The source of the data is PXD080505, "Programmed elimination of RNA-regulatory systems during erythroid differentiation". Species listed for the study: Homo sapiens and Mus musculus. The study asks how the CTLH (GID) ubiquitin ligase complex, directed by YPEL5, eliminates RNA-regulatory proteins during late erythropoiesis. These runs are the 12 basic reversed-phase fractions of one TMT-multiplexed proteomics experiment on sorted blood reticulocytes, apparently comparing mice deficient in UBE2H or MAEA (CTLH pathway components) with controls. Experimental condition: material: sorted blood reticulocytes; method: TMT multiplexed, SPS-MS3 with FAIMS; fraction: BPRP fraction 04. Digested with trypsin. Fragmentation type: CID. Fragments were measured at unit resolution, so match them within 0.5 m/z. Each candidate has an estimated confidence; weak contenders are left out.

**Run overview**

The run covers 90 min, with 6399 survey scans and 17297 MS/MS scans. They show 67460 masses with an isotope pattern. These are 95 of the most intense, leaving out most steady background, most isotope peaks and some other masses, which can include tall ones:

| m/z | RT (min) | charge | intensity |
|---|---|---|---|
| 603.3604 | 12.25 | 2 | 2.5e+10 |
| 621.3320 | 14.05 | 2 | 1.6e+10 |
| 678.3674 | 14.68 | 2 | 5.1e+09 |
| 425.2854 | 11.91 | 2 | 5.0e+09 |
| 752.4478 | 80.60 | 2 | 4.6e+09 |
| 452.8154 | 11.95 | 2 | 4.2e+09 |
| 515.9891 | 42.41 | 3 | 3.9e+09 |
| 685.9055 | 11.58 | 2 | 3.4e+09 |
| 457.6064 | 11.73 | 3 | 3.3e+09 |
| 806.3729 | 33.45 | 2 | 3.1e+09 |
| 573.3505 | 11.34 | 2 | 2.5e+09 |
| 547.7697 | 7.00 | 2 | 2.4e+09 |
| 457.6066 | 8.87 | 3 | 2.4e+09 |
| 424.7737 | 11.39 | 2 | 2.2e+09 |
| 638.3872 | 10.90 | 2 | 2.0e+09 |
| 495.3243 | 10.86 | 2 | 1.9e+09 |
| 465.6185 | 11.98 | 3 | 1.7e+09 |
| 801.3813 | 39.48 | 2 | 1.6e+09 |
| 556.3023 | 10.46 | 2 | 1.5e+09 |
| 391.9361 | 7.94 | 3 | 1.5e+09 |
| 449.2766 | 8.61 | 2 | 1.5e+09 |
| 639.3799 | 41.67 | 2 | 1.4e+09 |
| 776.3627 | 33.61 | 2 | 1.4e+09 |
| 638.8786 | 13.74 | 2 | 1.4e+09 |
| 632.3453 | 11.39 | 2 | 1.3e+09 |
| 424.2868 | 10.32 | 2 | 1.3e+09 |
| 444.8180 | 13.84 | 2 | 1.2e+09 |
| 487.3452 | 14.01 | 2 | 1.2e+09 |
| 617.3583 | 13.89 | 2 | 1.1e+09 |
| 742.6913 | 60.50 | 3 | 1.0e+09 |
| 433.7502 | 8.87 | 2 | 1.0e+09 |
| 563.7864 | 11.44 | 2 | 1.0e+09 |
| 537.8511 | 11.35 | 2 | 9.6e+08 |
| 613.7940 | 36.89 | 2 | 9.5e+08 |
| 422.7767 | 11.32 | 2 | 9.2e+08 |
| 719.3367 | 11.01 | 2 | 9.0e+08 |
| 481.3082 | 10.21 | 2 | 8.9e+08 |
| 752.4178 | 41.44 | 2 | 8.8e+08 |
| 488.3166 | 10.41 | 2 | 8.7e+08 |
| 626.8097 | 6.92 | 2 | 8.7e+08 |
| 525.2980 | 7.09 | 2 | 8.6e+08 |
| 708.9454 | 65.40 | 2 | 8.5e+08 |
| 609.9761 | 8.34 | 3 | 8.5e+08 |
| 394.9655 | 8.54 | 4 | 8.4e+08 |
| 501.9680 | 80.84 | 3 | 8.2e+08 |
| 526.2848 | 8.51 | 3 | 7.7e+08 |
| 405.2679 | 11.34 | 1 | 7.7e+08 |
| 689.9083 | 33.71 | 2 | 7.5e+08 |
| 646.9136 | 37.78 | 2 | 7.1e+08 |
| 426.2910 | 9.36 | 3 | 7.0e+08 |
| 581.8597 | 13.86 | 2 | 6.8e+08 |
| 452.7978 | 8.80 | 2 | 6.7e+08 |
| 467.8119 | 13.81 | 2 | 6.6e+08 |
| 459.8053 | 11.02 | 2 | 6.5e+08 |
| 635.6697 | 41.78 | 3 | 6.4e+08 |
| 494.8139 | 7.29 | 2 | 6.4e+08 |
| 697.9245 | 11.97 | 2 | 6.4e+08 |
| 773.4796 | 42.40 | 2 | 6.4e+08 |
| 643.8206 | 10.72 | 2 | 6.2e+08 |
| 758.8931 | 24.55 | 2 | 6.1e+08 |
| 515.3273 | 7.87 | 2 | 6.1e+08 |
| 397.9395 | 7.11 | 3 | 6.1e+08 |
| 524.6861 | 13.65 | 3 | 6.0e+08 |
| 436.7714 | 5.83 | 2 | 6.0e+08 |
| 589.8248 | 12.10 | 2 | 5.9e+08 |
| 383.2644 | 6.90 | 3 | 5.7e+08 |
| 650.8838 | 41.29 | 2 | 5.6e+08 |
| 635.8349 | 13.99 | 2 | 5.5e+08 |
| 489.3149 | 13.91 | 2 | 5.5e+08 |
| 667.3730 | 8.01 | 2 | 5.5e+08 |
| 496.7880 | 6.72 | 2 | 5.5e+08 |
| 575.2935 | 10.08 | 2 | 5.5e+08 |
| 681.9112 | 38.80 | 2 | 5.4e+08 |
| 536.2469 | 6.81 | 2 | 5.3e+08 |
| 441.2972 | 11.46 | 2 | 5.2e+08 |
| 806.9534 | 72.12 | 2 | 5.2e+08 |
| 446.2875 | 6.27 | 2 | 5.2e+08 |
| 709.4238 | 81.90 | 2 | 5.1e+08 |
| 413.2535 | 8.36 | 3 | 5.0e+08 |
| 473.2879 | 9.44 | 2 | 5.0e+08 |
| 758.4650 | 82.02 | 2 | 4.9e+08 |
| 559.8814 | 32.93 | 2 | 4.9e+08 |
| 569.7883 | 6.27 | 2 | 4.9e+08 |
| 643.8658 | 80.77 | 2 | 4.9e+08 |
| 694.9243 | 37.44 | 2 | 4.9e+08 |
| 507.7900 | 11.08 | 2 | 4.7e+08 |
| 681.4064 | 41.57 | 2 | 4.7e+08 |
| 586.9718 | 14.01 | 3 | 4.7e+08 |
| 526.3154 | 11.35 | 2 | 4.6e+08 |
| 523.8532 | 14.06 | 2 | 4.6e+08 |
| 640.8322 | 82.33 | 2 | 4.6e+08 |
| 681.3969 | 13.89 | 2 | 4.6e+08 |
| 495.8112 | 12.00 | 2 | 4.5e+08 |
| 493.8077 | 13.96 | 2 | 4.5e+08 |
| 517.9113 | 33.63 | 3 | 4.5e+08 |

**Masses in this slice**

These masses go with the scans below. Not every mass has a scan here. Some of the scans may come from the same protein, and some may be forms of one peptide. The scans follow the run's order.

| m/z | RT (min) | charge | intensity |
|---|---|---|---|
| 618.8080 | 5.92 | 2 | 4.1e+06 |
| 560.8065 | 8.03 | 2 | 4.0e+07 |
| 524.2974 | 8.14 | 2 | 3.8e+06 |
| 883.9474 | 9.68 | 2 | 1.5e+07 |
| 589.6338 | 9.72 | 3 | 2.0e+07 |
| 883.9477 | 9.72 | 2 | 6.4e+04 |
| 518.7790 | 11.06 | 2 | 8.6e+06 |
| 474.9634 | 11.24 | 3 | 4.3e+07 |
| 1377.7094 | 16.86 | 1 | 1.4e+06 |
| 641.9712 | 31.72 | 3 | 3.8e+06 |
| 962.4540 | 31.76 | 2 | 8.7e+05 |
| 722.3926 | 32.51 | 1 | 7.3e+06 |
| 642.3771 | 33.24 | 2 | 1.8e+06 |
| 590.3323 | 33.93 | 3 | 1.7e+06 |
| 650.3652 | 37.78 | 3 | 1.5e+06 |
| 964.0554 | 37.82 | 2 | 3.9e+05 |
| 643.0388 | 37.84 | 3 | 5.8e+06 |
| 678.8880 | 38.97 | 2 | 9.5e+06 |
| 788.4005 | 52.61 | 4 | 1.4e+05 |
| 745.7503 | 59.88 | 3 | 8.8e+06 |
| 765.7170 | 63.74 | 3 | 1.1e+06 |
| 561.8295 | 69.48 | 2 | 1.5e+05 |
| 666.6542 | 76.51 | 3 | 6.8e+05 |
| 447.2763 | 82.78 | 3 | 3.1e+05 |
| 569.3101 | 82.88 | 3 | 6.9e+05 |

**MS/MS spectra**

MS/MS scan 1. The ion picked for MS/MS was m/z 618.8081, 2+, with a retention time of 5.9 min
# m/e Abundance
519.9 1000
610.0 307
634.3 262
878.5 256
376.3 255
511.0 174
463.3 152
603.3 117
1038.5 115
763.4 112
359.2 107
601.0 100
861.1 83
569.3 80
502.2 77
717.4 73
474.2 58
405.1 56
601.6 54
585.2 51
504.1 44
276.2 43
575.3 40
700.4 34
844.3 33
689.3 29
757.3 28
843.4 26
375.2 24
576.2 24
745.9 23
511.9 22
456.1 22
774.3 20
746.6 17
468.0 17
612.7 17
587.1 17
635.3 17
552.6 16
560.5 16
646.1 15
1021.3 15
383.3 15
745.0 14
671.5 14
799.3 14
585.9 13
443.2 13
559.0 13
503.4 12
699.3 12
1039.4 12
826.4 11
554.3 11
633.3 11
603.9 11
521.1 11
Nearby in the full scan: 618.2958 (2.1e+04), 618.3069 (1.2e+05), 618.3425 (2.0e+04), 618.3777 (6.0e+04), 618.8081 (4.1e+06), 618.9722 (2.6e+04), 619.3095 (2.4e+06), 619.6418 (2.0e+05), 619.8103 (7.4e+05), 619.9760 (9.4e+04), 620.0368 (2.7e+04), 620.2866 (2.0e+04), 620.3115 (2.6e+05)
Ions assigned:
376.3 → y1
463.3 → y2
634.3 → y4
763.4 → y5
878.5 → y6
1038.5 → y7
519.9 → y7++
569.3 → y8++
359.2 → b3
474.2 → b4
603.3 → b5
717.4 → b6
774.3 → b7
511.0 → y7-H2O++
456.1 → b4-H2O
585.2 → b5-H2O
700.4 → b6-NH3
757.3 → b7-NH3
843.4 → b8-H2O
844.3 → b8-NH3
575.3 → a5
689.3 → a6
610.0 → p-H2O++
635.3 → y4 isotope
1039.4 → y7 isotope
Top candidate: VVC(cam)DENGSK(tmt)
Conf.: 99%
Protein: Polyadenylate-binding protein 1 (Pabpc1, P29341) (or a close relative)

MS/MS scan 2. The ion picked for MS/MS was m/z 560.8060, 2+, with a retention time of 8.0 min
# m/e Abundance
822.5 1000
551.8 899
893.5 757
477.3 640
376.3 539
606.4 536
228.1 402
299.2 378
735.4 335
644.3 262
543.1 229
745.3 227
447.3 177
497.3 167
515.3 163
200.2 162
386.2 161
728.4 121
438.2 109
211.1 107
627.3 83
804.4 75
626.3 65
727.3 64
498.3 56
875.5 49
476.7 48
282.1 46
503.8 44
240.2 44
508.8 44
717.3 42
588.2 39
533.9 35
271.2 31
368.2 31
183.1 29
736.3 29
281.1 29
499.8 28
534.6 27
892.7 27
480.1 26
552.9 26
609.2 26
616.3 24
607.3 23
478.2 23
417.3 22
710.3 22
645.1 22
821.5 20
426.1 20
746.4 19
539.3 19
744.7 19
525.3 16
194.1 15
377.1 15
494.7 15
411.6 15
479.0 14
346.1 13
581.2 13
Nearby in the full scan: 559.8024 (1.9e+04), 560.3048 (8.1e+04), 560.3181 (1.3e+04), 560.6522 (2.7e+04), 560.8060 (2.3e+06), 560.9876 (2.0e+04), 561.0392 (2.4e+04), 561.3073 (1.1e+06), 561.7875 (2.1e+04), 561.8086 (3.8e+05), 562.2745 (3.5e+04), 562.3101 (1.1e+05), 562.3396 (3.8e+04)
Ions assigned:
376.3 → y1
477.3 → y2
606.4 → y3
735.4 → y4
822.5 → y5
893.5 → y6
447.3 → y6++
503.8 → y7++
228.1 → b2
299.2 → b3
386.2 → b4
515.3 → b5
644.3 → b6
745.3 → b7
804.4 → y5-H2O
875.5 → y6-H2O
438.2 → y6-H2O++
211.1 → b2-NH3
281.1 → b3-H2O
282.1 → b3-NH3
497.3 → b5-H2O
626.3 → b6-H2O
627.3 → b6-NH3
727.3 → b7-H2O
728.4 → b7-NH3
200.2 → a2
271.2 → a3
616.3 → a6
551.8 → p-H2O++
478.2 → y2 isotope
607.3 → y3 isotope
645.1 → b6 isotope
736.3 → y4 isotope
746.4 → b7 isotope
Top candidate: NLASEETK(tmt)
Conf.: 99%
Protein: Structural maintenance of chromosomes protein 2 (Smc2, Q8CG48)

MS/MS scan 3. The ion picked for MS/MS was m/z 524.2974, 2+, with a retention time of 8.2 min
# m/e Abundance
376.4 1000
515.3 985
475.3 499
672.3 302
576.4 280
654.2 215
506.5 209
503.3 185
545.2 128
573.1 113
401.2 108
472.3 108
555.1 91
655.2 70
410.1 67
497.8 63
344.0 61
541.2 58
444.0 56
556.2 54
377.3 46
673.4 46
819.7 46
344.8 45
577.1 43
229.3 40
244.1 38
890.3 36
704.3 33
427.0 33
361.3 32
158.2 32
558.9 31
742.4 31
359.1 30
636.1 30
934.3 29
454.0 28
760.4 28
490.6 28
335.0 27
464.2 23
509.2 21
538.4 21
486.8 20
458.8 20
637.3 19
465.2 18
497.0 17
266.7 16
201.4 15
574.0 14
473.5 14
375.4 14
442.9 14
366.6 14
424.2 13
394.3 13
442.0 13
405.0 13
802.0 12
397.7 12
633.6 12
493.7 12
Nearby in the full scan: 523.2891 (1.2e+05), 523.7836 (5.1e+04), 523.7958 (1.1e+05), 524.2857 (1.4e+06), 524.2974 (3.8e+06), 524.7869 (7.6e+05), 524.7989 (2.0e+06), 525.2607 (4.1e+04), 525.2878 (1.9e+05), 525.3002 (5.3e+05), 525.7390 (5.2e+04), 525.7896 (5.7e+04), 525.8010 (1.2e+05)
Ions assigned:
376.4 → y1
475.3 → y2
576.4 → y3
229.3 → b2
472.3 → b4
573.1 → b5
672.3 → b6
401.2 → y5-H2O++
555.1 → b5-H2O
654.2 → b6-H2O
545.2 → a5
515.3 → p-H2O++
377.3 → y1 isotope
574.0 → b5 isotope
673.4 → b6 isotope
Top candidate: IDDQTVK(tmt)
Conf.: 99%
Protein: Ubiquitin carboxyl-terminal hydrolase 10 (Usp10, P52479)

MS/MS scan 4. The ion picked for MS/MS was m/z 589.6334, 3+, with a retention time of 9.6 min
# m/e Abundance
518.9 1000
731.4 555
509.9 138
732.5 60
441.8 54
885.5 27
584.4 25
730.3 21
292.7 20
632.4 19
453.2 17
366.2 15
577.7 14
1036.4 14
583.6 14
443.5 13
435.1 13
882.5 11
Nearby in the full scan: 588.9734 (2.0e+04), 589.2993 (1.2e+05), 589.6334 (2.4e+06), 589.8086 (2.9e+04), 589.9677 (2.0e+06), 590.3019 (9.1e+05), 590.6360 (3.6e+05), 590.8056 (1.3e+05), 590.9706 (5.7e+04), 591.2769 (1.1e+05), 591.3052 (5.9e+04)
Ions assigned:
584.4 → y5
292.7 → y5++
882.5 → y8
441.8 → y8++
518.9 → y10++
632.4 → b4
731.4 → b5
885.5 → b7
509.9 → y10-H2O++
732.5 → b5 isotope
Top candidate: (tmt)-EESGVPGPNSPPTNR
Conf.: 90%
Protein: Equilibrative nucleoside transporter 1 (Slc29a1, Q9JIM1)

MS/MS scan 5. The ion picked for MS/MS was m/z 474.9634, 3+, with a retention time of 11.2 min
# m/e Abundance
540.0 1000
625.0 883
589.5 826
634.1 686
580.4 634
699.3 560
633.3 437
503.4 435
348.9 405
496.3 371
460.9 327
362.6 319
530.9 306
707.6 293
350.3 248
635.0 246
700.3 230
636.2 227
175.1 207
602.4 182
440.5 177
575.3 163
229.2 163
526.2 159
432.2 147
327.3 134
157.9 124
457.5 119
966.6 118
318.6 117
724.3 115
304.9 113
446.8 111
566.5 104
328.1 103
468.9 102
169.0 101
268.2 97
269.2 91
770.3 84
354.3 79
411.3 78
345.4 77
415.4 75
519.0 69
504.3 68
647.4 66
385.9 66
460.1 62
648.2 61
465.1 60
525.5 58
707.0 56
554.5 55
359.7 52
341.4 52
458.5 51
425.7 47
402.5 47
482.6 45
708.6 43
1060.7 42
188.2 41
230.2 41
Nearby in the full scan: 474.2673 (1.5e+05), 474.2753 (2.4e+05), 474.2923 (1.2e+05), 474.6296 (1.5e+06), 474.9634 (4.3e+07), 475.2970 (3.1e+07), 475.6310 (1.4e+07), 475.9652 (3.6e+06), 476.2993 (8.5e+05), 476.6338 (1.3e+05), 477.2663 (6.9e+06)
Ions assigned:
175.1 → y1
432.2 → y4
503.4 → y5
602.4 → y6
699.3 → y7
350.3 → y7++
770.3 → y8
385.9 → y8++
966.6 → y10
327.3 → b4++
724.3 → b5
362.6 → b5++
411.3 → b6++
460.9 → b7++
496.3 → b8++
540.0 → b9++
589.5 → b10++
625.0 → b11++
530.9 → b9-H2O++
580.4 → b10-H2O++
229.2 → b2++ or y2-NH3
468.9 → p-H2O+++
504.3 → y5 isotope
700.3 → y7 isotope
Top candidate: (tmt)-ARPVAPVASVAR
Conf.: 99%
Protein: Acylpeptide hydrolase (Apeh, A0A0A6YXV0)

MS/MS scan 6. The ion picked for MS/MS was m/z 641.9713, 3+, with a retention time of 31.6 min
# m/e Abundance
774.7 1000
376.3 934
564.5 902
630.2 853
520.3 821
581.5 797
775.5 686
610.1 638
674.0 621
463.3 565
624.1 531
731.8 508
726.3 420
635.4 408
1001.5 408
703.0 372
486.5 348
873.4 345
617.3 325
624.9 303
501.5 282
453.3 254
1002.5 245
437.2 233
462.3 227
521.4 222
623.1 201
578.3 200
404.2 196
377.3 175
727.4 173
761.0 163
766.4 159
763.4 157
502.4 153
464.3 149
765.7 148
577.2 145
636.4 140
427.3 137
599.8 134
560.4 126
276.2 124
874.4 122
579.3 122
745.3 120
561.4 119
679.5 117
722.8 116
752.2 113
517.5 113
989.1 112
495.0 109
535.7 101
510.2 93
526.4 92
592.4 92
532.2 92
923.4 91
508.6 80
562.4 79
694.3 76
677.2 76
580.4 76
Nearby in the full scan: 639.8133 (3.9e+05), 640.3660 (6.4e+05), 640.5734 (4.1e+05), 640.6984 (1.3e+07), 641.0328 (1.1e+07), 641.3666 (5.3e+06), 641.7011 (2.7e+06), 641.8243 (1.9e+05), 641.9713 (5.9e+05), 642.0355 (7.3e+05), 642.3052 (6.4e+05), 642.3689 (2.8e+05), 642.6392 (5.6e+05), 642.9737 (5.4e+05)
Ions assigned:
376.3 → y1
463.3 → y2
520.3 → y3
635.4 → y4
763.4 → y6
923.4 → y7
462.3 → y7++
526.4 → y8++
599.8 → y9++
726.3 → b4
873.4 → b5
1001.5 → b6
501.5 → b6++
581.5 → b7++
610.1 → b8++
703.0 → b10++
731.8 → b11++
774.7 → b12++
577.2 → b3-H2O
404.2 → a2
377.3 → y1 isotope
464.3 → y2 isotope
521.4 → y3 isotope
636.4 → y4 isotope
727.4 → b4 isotope
874.4 → b5 isotope
1002.5 → b6 isotope
Top candidate: (tmt)-SDYMFQC(cam)GADGSK(tmt)
Conf.: 99%
Protein: Glutathione synthetase (Gss, P51855)

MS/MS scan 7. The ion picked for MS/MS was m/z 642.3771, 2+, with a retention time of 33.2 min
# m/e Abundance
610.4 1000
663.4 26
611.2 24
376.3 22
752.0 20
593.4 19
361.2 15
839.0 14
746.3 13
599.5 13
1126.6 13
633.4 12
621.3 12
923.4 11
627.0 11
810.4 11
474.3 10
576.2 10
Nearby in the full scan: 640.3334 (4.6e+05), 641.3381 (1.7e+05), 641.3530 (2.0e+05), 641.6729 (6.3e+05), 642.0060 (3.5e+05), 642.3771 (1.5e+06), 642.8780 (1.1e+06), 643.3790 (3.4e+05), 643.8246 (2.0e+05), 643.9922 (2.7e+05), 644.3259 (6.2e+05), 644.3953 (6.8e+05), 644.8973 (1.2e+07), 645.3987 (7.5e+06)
Ions assigned:
376.3 → y1
663.4 → y4
361.2 → b1
474.3 → b2
621.3 → b3
Top candidate: (tmt)-MLM(ox)SSIK(tmt)
Conf.: 90%
Protein: Inositol monophosphatase 1 (Impa1, O55023)

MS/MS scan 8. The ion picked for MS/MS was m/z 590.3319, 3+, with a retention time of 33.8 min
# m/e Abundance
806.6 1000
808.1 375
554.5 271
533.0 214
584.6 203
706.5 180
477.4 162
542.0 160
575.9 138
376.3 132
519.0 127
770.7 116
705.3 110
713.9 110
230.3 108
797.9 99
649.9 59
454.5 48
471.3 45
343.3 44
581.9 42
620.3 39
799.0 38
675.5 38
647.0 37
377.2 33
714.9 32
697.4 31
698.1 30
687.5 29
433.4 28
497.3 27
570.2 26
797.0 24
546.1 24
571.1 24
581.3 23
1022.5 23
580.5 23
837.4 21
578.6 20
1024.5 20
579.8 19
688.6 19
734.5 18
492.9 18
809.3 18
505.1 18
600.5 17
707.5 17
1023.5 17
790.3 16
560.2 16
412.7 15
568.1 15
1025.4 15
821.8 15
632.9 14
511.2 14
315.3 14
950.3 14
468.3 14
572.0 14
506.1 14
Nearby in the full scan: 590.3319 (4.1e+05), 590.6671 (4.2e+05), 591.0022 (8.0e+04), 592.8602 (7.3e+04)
Ions assigned:
376.3 → y1
477.4 → y2
705.3 → y4
649.9 → y9++
713.9 → y10++
343.3 → b1
471.3 → b2
570.2 → b3
533.0 → b7++
647.0 → b9++
697.4 → b10++
687.5 → y4-H2O
581.3 → b8-H2O++
584.6 → p-H2O+++
377.2 → y1 isotope
Top candidate: (tmt)-LQVSQQEDITK(tmt), carrying a sodium ion in place of a proton (+21.982 Da) at an undetermined site
Conf.: 90%
Protein: Inositol monophosphatase 1 (Impa1, O55023)

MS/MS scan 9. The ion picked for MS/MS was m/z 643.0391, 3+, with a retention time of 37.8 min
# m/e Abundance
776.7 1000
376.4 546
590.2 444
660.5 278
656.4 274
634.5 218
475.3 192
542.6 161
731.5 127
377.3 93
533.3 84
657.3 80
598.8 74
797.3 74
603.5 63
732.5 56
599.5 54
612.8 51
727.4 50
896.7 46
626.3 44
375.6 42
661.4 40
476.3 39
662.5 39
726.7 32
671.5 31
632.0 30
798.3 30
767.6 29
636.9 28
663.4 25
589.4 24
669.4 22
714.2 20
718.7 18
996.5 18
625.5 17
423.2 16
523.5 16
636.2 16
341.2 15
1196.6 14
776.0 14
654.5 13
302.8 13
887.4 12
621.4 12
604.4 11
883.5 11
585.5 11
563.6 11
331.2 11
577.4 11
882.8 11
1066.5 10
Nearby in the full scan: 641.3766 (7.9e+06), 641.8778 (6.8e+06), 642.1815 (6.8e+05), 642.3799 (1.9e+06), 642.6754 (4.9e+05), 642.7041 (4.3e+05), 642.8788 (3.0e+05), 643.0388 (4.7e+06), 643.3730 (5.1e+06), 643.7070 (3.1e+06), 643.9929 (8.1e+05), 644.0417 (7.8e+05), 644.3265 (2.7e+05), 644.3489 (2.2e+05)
Ions assigned:
376.4 → y1
475.3 → y2
603.5 → y3
660.5 → y4
731.5 → y5
656.4 → b4
542.6 → b8++
598.8 → b9++
634.5 → b10++
776.7 → b13++
533.3 → b8-H2O++
590.2 → b9-H2O++
767.6 → b13-H2O++
377.3 → y1 isotope
476.3 → y2 isotope
604.4 → y3 isotope
657.3 → b4 isotope
661.4 → y4 isotope
732.5 → y5 isotope
Top candidate: (tmt)-QNALPENSLAGQVK(tmt)
Conf.: 99%
Protein: T-complex protein 11-like protein 2 (Tcp11l2, Q8K1H7)

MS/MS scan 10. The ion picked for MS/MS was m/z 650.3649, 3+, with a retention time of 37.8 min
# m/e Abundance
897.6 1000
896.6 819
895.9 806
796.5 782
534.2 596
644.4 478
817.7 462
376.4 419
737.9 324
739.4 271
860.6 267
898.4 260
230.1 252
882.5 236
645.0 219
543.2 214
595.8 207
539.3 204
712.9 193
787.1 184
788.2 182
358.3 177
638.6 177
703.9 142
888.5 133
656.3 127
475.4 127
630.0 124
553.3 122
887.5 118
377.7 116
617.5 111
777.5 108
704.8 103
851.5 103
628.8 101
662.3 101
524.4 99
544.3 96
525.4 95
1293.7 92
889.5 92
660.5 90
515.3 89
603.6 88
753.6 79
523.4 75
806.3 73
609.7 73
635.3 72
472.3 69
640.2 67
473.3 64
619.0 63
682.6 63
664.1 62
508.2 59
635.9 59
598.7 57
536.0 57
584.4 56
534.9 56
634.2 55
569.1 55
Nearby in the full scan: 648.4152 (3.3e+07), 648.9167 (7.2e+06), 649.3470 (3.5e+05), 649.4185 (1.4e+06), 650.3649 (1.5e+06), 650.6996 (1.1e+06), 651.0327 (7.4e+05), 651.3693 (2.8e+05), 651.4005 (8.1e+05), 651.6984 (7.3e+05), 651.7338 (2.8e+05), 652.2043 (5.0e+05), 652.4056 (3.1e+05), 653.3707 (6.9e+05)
Ions assigned: no ion series assigned
Top candidate: no confident match

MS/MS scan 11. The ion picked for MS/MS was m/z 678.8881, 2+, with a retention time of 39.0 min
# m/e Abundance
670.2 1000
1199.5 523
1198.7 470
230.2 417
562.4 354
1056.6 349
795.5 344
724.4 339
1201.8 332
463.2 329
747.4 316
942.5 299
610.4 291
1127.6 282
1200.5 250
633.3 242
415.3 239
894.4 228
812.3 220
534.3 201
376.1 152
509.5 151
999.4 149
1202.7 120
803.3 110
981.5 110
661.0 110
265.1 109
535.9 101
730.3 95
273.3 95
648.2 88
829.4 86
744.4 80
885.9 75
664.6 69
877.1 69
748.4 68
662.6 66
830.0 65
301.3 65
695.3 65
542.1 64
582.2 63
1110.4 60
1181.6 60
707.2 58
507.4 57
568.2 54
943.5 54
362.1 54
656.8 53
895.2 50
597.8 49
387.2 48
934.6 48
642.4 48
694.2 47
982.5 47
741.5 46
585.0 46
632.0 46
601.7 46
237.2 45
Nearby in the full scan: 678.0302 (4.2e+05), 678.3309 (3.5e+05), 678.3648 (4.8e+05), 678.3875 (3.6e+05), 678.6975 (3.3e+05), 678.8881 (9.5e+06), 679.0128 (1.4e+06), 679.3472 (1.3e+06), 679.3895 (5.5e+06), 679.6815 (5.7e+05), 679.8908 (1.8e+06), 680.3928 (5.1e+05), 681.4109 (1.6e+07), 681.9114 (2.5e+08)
Ions assigned:
376.1 → y1
463.2 → y2
610.4 → y3
724.4 → y4
795.5 → y5
942.5 → y6
1056.6 → y7
301.3 → b1
415.3 → b2
562.4 → b3
633.3 → b4
747.4 → b5
894.4 → b6
981.5 → b7
730.3 → b5-NH3
273.3 → a1
387.2 → a2
534.3 → a3
670.2 → p-H2O++
748.4 → b5 isotope
895.2 → b6 isotope
943.5 → y6 isotope
982.5 → b7 isotope
Top candidate: (tmt)-ANFANFSK(tmt)
Conf.: 99%
Protein: Clathrin interactor 1 (Clint1, Q99KN9)

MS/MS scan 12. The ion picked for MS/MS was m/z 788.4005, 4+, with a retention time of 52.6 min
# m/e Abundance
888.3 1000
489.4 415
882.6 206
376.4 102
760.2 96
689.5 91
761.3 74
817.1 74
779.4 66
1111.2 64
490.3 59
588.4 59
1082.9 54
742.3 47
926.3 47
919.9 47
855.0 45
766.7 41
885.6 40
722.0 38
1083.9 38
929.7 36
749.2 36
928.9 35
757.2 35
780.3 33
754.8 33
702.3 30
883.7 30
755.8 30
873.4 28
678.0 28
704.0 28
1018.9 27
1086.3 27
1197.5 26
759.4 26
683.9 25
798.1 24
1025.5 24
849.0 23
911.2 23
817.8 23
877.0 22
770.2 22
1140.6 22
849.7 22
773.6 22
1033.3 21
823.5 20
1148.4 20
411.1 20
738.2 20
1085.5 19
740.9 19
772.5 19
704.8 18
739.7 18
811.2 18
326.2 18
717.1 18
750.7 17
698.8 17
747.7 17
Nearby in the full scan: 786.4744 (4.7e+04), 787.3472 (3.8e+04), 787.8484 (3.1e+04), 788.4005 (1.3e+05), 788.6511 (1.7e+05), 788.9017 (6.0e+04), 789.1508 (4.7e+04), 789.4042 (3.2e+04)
Ions assigned:
376.4 → y1
489.4 → y2
588.4 → y3
702.3 → y4
759.4 → y5
873.4 → y6
760.2 → b5
689.5 → b4 or y18+++
490.3 → y2 isotope
Top candidate: (tmt)-AC(cam)VEAPGGNPIC(cam)SLHDQGAGGNGNVLK(tmt)
Conf.: 99%
Protein: Phosphoribosylformylglycinamidine synthase (Pfas, Q5SUR0)

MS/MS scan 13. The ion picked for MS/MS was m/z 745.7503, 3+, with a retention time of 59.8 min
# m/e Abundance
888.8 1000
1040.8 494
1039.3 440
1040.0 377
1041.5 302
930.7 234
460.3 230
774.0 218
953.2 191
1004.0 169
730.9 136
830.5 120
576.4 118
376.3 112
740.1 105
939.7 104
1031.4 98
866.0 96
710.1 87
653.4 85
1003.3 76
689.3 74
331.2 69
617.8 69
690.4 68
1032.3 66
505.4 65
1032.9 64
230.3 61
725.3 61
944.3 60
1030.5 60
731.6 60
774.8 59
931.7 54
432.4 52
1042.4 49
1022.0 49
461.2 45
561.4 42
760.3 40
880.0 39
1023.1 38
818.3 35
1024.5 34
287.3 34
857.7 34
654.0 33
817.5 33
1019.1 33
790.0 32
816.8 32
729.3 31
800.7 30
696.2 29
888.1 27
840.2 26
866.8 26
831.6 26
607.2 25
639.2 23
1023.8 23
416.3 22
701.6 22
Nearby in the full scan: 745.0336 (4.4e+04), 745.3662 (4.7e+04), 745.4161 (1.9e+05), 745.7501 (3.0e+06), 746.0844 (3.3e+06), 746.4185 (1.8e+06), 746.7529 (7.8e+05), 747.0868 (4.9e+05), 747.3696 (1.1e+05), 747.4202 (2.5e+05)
Ions assigned: no ion series assigned
Top candidate: unknown

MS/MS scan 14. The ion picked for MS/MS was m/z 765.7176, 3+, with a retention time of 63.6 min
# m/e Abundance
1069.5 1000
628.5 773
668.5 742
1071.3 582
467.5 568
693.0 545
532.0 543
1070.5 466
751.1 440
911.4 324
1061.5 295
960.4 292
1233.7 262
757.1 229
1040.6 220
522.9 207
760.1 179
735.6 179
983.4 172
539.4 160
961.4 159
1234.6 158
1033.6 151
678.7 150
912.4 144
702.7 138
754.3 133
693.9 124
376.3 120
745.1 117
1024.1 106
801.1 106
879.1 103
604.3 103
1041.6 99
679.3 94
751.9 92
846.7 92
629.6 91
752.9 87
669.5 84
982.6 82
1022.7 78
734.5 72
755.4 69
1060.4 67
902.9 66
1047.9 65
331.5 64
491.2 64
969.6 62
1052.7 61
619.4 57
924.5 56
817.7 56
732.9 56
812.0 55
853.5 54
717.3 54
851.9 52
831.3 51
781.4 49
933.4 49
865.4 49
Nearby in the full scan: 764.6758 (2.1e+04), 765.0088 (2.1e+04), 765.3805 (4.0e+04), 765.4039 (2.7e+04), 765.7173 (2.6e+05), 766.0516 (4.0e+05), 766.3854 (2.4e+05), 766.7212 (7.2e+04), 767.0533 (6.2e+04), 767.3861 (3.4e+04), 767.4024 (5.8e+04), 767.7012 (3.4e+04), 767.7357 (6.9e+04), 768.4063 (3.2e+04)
Ions assigned: no ion series assigned
Top candidate: unknown

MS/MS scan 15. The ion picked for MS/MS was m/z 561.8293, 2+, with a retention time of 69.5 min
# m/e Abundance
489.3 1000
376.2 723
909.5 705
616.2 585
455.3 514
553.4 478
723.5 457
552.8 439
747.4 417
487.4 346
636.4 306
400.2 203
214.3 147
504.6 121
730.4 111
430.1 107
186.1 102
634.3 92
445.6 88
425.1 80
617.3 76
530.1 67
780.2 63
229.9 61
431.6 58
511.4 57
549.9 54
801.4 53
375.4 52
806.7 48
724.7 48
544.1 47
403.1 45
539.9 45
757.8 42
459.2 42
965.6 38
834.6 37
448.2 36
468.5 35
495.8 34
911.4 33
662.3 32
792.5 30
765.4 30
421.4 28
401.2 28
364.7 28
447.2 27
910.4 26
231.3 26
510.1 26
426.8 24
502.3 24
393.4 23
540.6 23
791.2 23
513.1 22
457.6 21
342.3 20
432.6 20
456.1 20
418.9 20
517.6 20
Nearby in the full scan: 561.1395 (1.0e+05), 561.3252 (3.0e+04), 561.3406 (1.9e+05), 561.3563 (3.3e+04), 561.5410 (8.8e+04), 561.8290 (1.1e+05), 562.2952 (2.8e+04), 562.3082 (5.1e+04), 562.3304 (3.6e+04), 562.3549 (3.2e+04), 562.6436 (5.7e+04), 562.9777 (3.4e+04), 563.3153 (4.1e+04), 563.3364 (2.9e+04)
Ions assigned:
376.2 → y1
489.3 → y2
636.4 → y3
723.5 → y4
909.5 → y5
455.3 → y5++
504.6 → y6++
214.3 → b2
400.2 → b3
634.3 → b5
747.4 → b6
616.2 → b5-H2O
730.4 → b6-NH3
186.1 → a2
459.2 → a4
552.8 → p-H2O++
401.2 → b3 isotope
724.7 → y4 isotope
910.4 → y5 isotope
Top candidate: NVWSFLK(tmt)
Conf.: 99%
Protein: Protein transport protein Sec31A (Sec31a, Q3UPL0)

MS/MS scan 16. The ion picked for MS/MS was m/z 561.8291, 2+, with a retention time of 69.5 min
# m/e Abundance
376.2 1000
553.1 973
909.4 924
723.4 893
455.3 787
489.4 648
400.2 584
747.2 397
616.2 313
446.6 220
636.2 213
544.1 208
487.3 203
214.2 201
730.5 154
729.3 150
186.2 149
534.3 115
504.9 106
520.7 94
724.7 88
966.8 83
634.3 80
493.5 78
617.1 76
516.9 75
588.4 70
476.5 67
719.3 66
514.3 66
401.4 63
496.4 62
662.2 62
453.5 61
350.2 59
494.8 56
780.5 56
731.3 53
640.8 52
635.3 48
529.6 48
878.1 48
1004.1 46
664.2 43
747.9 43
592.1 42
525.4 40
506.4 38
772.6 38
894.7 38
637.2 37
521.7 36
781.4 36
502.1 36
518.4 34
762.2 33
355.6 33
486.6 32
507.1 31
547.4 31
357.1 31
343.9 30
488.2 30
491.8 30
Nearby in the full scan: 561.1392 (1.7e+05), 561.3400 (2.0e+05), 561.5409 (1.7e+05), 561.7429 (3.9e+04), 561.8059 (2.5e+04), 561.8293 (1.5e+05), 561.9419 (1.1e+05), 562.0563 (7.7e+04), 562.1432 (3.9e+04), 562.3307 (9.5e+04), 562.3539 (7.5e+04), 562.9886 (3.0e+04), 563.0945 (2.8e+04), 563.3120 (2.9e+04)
Same precursor as scan 15 and at about the same time. Shared peaks include scan 15's b6, y1, y2, y3, y4, y5, y5++ and y6++.
Ions assigned:
376.2 → y1
489.4 → y2
636.2 → y3
723.4 → y4
909.4 → y5
455.3 → y5++
504.9 → y6++
214.2 → b2
400.2 → b3
487.3 → b4
634.3 → b5
747.2 → b6
616.2 → b5-H2O
729.3 → b6-H2O
186.2 → a2
553.1 → p-H2O++
401.4 → b3 isotope
488.2 → b4 isotope
617.1 → b5-H2O isotope
637.2 → y3 isotope
Top candidate: NVWSFLK(tmt)
Conf.: 99%
Protein: Protein transport protein Sec31A (Sec31a, Q3UPL0)

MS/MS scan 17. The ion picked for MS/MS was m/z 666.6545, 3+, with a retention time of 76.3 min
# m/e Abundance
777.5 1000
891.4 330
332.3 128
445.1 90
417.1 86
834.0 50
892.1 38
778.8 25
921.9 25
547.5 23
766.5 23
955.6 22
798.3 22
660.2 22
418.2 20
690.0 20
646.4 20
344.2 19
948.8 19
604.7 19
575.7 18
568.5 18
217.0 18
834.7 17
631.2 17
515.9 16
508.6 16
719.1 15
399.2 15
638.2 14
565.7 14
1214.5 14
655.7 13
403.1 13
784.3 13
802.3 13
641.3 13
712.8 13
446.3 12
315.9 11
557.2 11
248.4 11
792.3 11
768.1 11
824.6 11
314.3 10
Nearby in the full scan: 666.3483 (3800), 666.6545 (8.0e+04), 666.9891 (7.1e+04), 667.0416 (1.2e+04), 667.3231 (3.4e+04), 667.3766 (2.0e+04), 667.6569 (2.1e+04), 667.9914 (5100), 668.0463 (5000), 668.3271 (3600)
Ions assigned:
777.5 → y13++
834.0 → y14++
891.4 → y15++
332.3 → b3
445.1 → b4
798.3 → b14++
417.1 → a4
Top candidate: TDDIPELHMDLSDIVER
Conf.: 99%
Protein: Ubiquitin carboxyl-terminal hydrolase 32 (Usp32, F8VPZ3)

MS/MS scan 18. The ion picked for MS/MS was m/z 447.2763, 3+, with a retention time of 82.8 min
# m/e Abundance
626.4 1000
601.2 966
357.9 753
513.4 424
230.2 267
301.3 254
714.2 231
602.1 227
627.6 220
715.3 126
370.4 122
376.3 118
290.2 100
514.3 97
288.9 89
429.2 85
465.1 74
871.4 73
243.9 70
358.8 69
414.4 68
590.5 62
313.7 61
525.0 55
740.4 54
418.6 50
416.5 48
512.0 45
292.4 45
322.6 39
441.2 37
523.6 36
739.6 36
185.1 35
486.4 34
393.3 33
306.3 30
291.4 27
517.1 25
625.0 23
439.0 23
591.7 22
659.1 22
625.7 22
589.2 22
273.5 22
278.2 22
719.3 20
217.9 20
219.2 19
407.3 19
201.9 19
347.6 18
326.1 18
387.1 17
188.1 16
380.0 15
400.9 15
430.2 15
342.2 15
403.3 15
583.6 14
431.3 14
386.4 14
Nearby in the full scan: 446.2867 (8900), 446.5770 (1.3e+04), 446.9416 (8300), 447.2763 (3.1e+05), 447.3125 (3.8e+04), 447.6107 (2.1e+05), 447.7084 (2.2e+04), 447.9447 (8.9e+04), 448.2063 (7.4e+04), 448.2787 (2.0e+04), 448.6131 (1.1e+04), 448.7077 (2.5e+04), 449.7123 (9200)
Ions assigned:
513.4 → y4
626.4 → y5
313.7 → y5++
370.4 → y6++
601.2 → b3
301.3 → b3++
714.2 → b4
357.9 → b4++
414.4 → b5++
514.3 → y4 isotope
602.1 → b3 isotope
627.6 → y5 isotope
715.3 → b4 isotope
Top candidate: (tmt)-EIEIIPLQR
Conf.: 95%
Protein: Inositol monophosphatase 1 (Impa1, O55023)

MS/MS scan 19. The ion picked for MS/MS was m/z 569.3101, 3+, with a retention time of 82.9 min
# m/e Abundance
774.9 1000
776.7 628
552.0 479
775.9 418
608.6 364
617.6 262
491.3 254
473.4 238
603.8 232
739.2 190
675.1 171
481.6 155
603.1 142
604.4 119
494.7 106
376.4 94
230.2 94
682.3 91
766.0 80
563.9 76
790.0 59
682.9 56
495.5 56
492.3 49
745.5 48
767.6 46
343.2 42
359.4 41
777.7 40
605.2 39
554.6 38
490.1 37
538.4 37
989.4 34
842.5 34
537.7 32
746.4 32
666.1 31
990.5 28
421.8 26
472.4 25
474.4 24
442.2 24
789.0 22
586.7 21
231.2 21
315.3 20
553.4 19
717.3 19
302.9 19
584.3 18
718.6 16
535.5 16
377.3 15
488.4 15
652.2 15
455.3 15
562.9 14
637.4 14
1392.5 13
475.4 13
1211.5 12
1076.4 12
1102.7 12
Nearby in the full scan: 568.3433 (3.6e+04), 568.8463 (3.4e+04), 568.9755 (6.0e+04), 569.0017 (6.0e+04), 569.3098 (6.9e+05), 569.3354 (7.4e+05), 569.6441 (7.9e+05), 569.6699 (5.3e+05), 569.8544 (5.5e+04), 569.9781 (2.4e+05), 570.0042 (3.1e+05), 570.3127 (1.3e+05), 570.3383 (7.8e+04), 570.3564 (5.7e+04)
Ions assigned:
376.4 → y1
473.4 → y2
442.2 → y5++
682.3 → y8++
343.2 → b1
617.6 → b7++
666.1 → b8++
472.4 → b2-H2O
608.6 → y7++ or b7-H2O++
377.3 → y1 isotope
474.4 → y2 isotope
Top candidate: (tmt)-LFFWMQEPK(tmt), carrying a sodium ion in place of a proton (+21.982 Da) at an undetermined site
Conf.: 40%
Other possibilities: (tmt)-FYAMFAAANNK(tmt) (confidence 30%)
Another sequence also explains some of the peaks.
Protein: Proteasomal ubiquitin receptor ADRM1 (Adrm1, Q9JKV1), if the peptide is right

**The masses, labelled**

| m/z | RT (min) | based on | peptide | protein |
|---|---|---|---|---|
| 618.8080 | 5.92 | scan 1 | VVC(cam)DENGSK(tmt) | Pabpc1 (or a close relative) |
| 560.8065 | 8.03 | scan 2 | NLASEETK(tmt) | Smc2 |
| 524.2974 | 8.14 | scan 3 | IDDQTVK(tmt) | Usp10 |
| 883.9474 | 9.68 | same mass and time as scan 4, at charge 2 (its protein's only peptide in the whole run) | (tmt)-EESGVPGPNSPPTNR | Slc29a1 (rests on one peptide) |
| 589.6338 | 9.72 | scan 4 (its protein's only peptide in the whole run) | (tmt)-EESGVPGPNSPPTNR | Slc29a1 (rests on one peptide) |
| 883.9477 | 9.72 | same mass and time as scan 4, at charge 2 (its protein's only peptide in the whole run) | (tmt)-EESGVPGPNSPPTNR | Slc29a1 (rests on one peptide) |
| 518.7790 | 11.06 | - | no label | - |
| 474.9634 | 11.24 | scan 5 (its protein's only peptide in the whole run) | (tmt)-ARPVAPVASVAR | Apeh (rests on one peptide) |
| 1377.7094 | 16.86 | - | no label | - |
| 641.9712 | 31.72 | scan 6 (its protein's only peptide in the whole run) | (tmt)-SDYMFQC(cam)GADGSK(tmt) | Gss (rests on one peptide) |
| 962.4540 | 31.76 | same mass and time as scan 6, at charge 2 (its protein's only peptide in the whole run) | (tmt)-SDYMFQC(cam)GADGSK(tmt) | Gss (rests on one peptide) |
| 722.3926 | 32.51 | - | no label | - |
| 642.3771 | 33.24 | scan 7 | (tmt)-MLM(ox)SSIK(tmt) | Impa1 |
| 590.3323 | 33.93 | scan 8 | (tmt)-LQVSQQEDITK(tmt) with a sodium ion in place of a proton (+21.982 Da) (unlocalised) | Impa1 |
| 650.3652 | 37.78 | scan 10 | no label | - |
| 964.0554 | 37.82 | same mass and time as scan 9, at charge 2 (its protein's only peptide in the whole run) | (tmt)-QNALPENSLAGQVK(tmt) | Tcp11l2 (rests on one peptide) |
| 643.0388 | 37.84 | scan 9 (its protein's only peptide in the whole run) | (tmt)-QNALPENSLAGQVK(tmt) | Tcp11l2 (rests on one peptide) |
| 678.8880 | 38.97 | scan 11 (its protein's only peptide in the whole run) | (tmt)-ANFANFSK(tmt) | Clint1 (rests on one peptide) |
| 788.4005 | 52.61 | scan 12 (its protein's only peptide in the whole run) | (tmt)-AC(cam)VEAPGGNPIC(cam)SLHDQGAGGNGNVLK(tmt) | Pfas (rests on one peptide) |
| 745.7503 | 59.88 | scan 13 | no label | - |
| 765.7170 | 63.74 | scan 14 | no label | - |
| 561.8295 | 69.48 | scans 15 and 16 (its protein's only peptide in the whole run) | NVWSFLK(tmt) | Sec31a (rests on one peptide) |
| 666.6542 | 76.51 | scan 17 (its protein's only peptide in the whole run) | TDDIPELHMDLSDIVER | Usp32 (rests on one peptide) |
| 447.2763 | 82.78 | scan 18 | (tmt)-EIEIIPLQR | Impa1 |
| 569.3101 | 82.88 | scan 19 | (tmt)-LFFWMQEPK(tmt) with a sodium ion in place of a proton (+21.982 Da); the site is not settled (only a guess) | Adrm1, if the peptide is right |

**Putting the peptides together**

- Scans 7, 8 and 18: 3 peptides of Inositol monophosphatase 1 (Impa1, O55023). These scans cover residues 53-59, 146-156 and 265-273 of its 277 residues.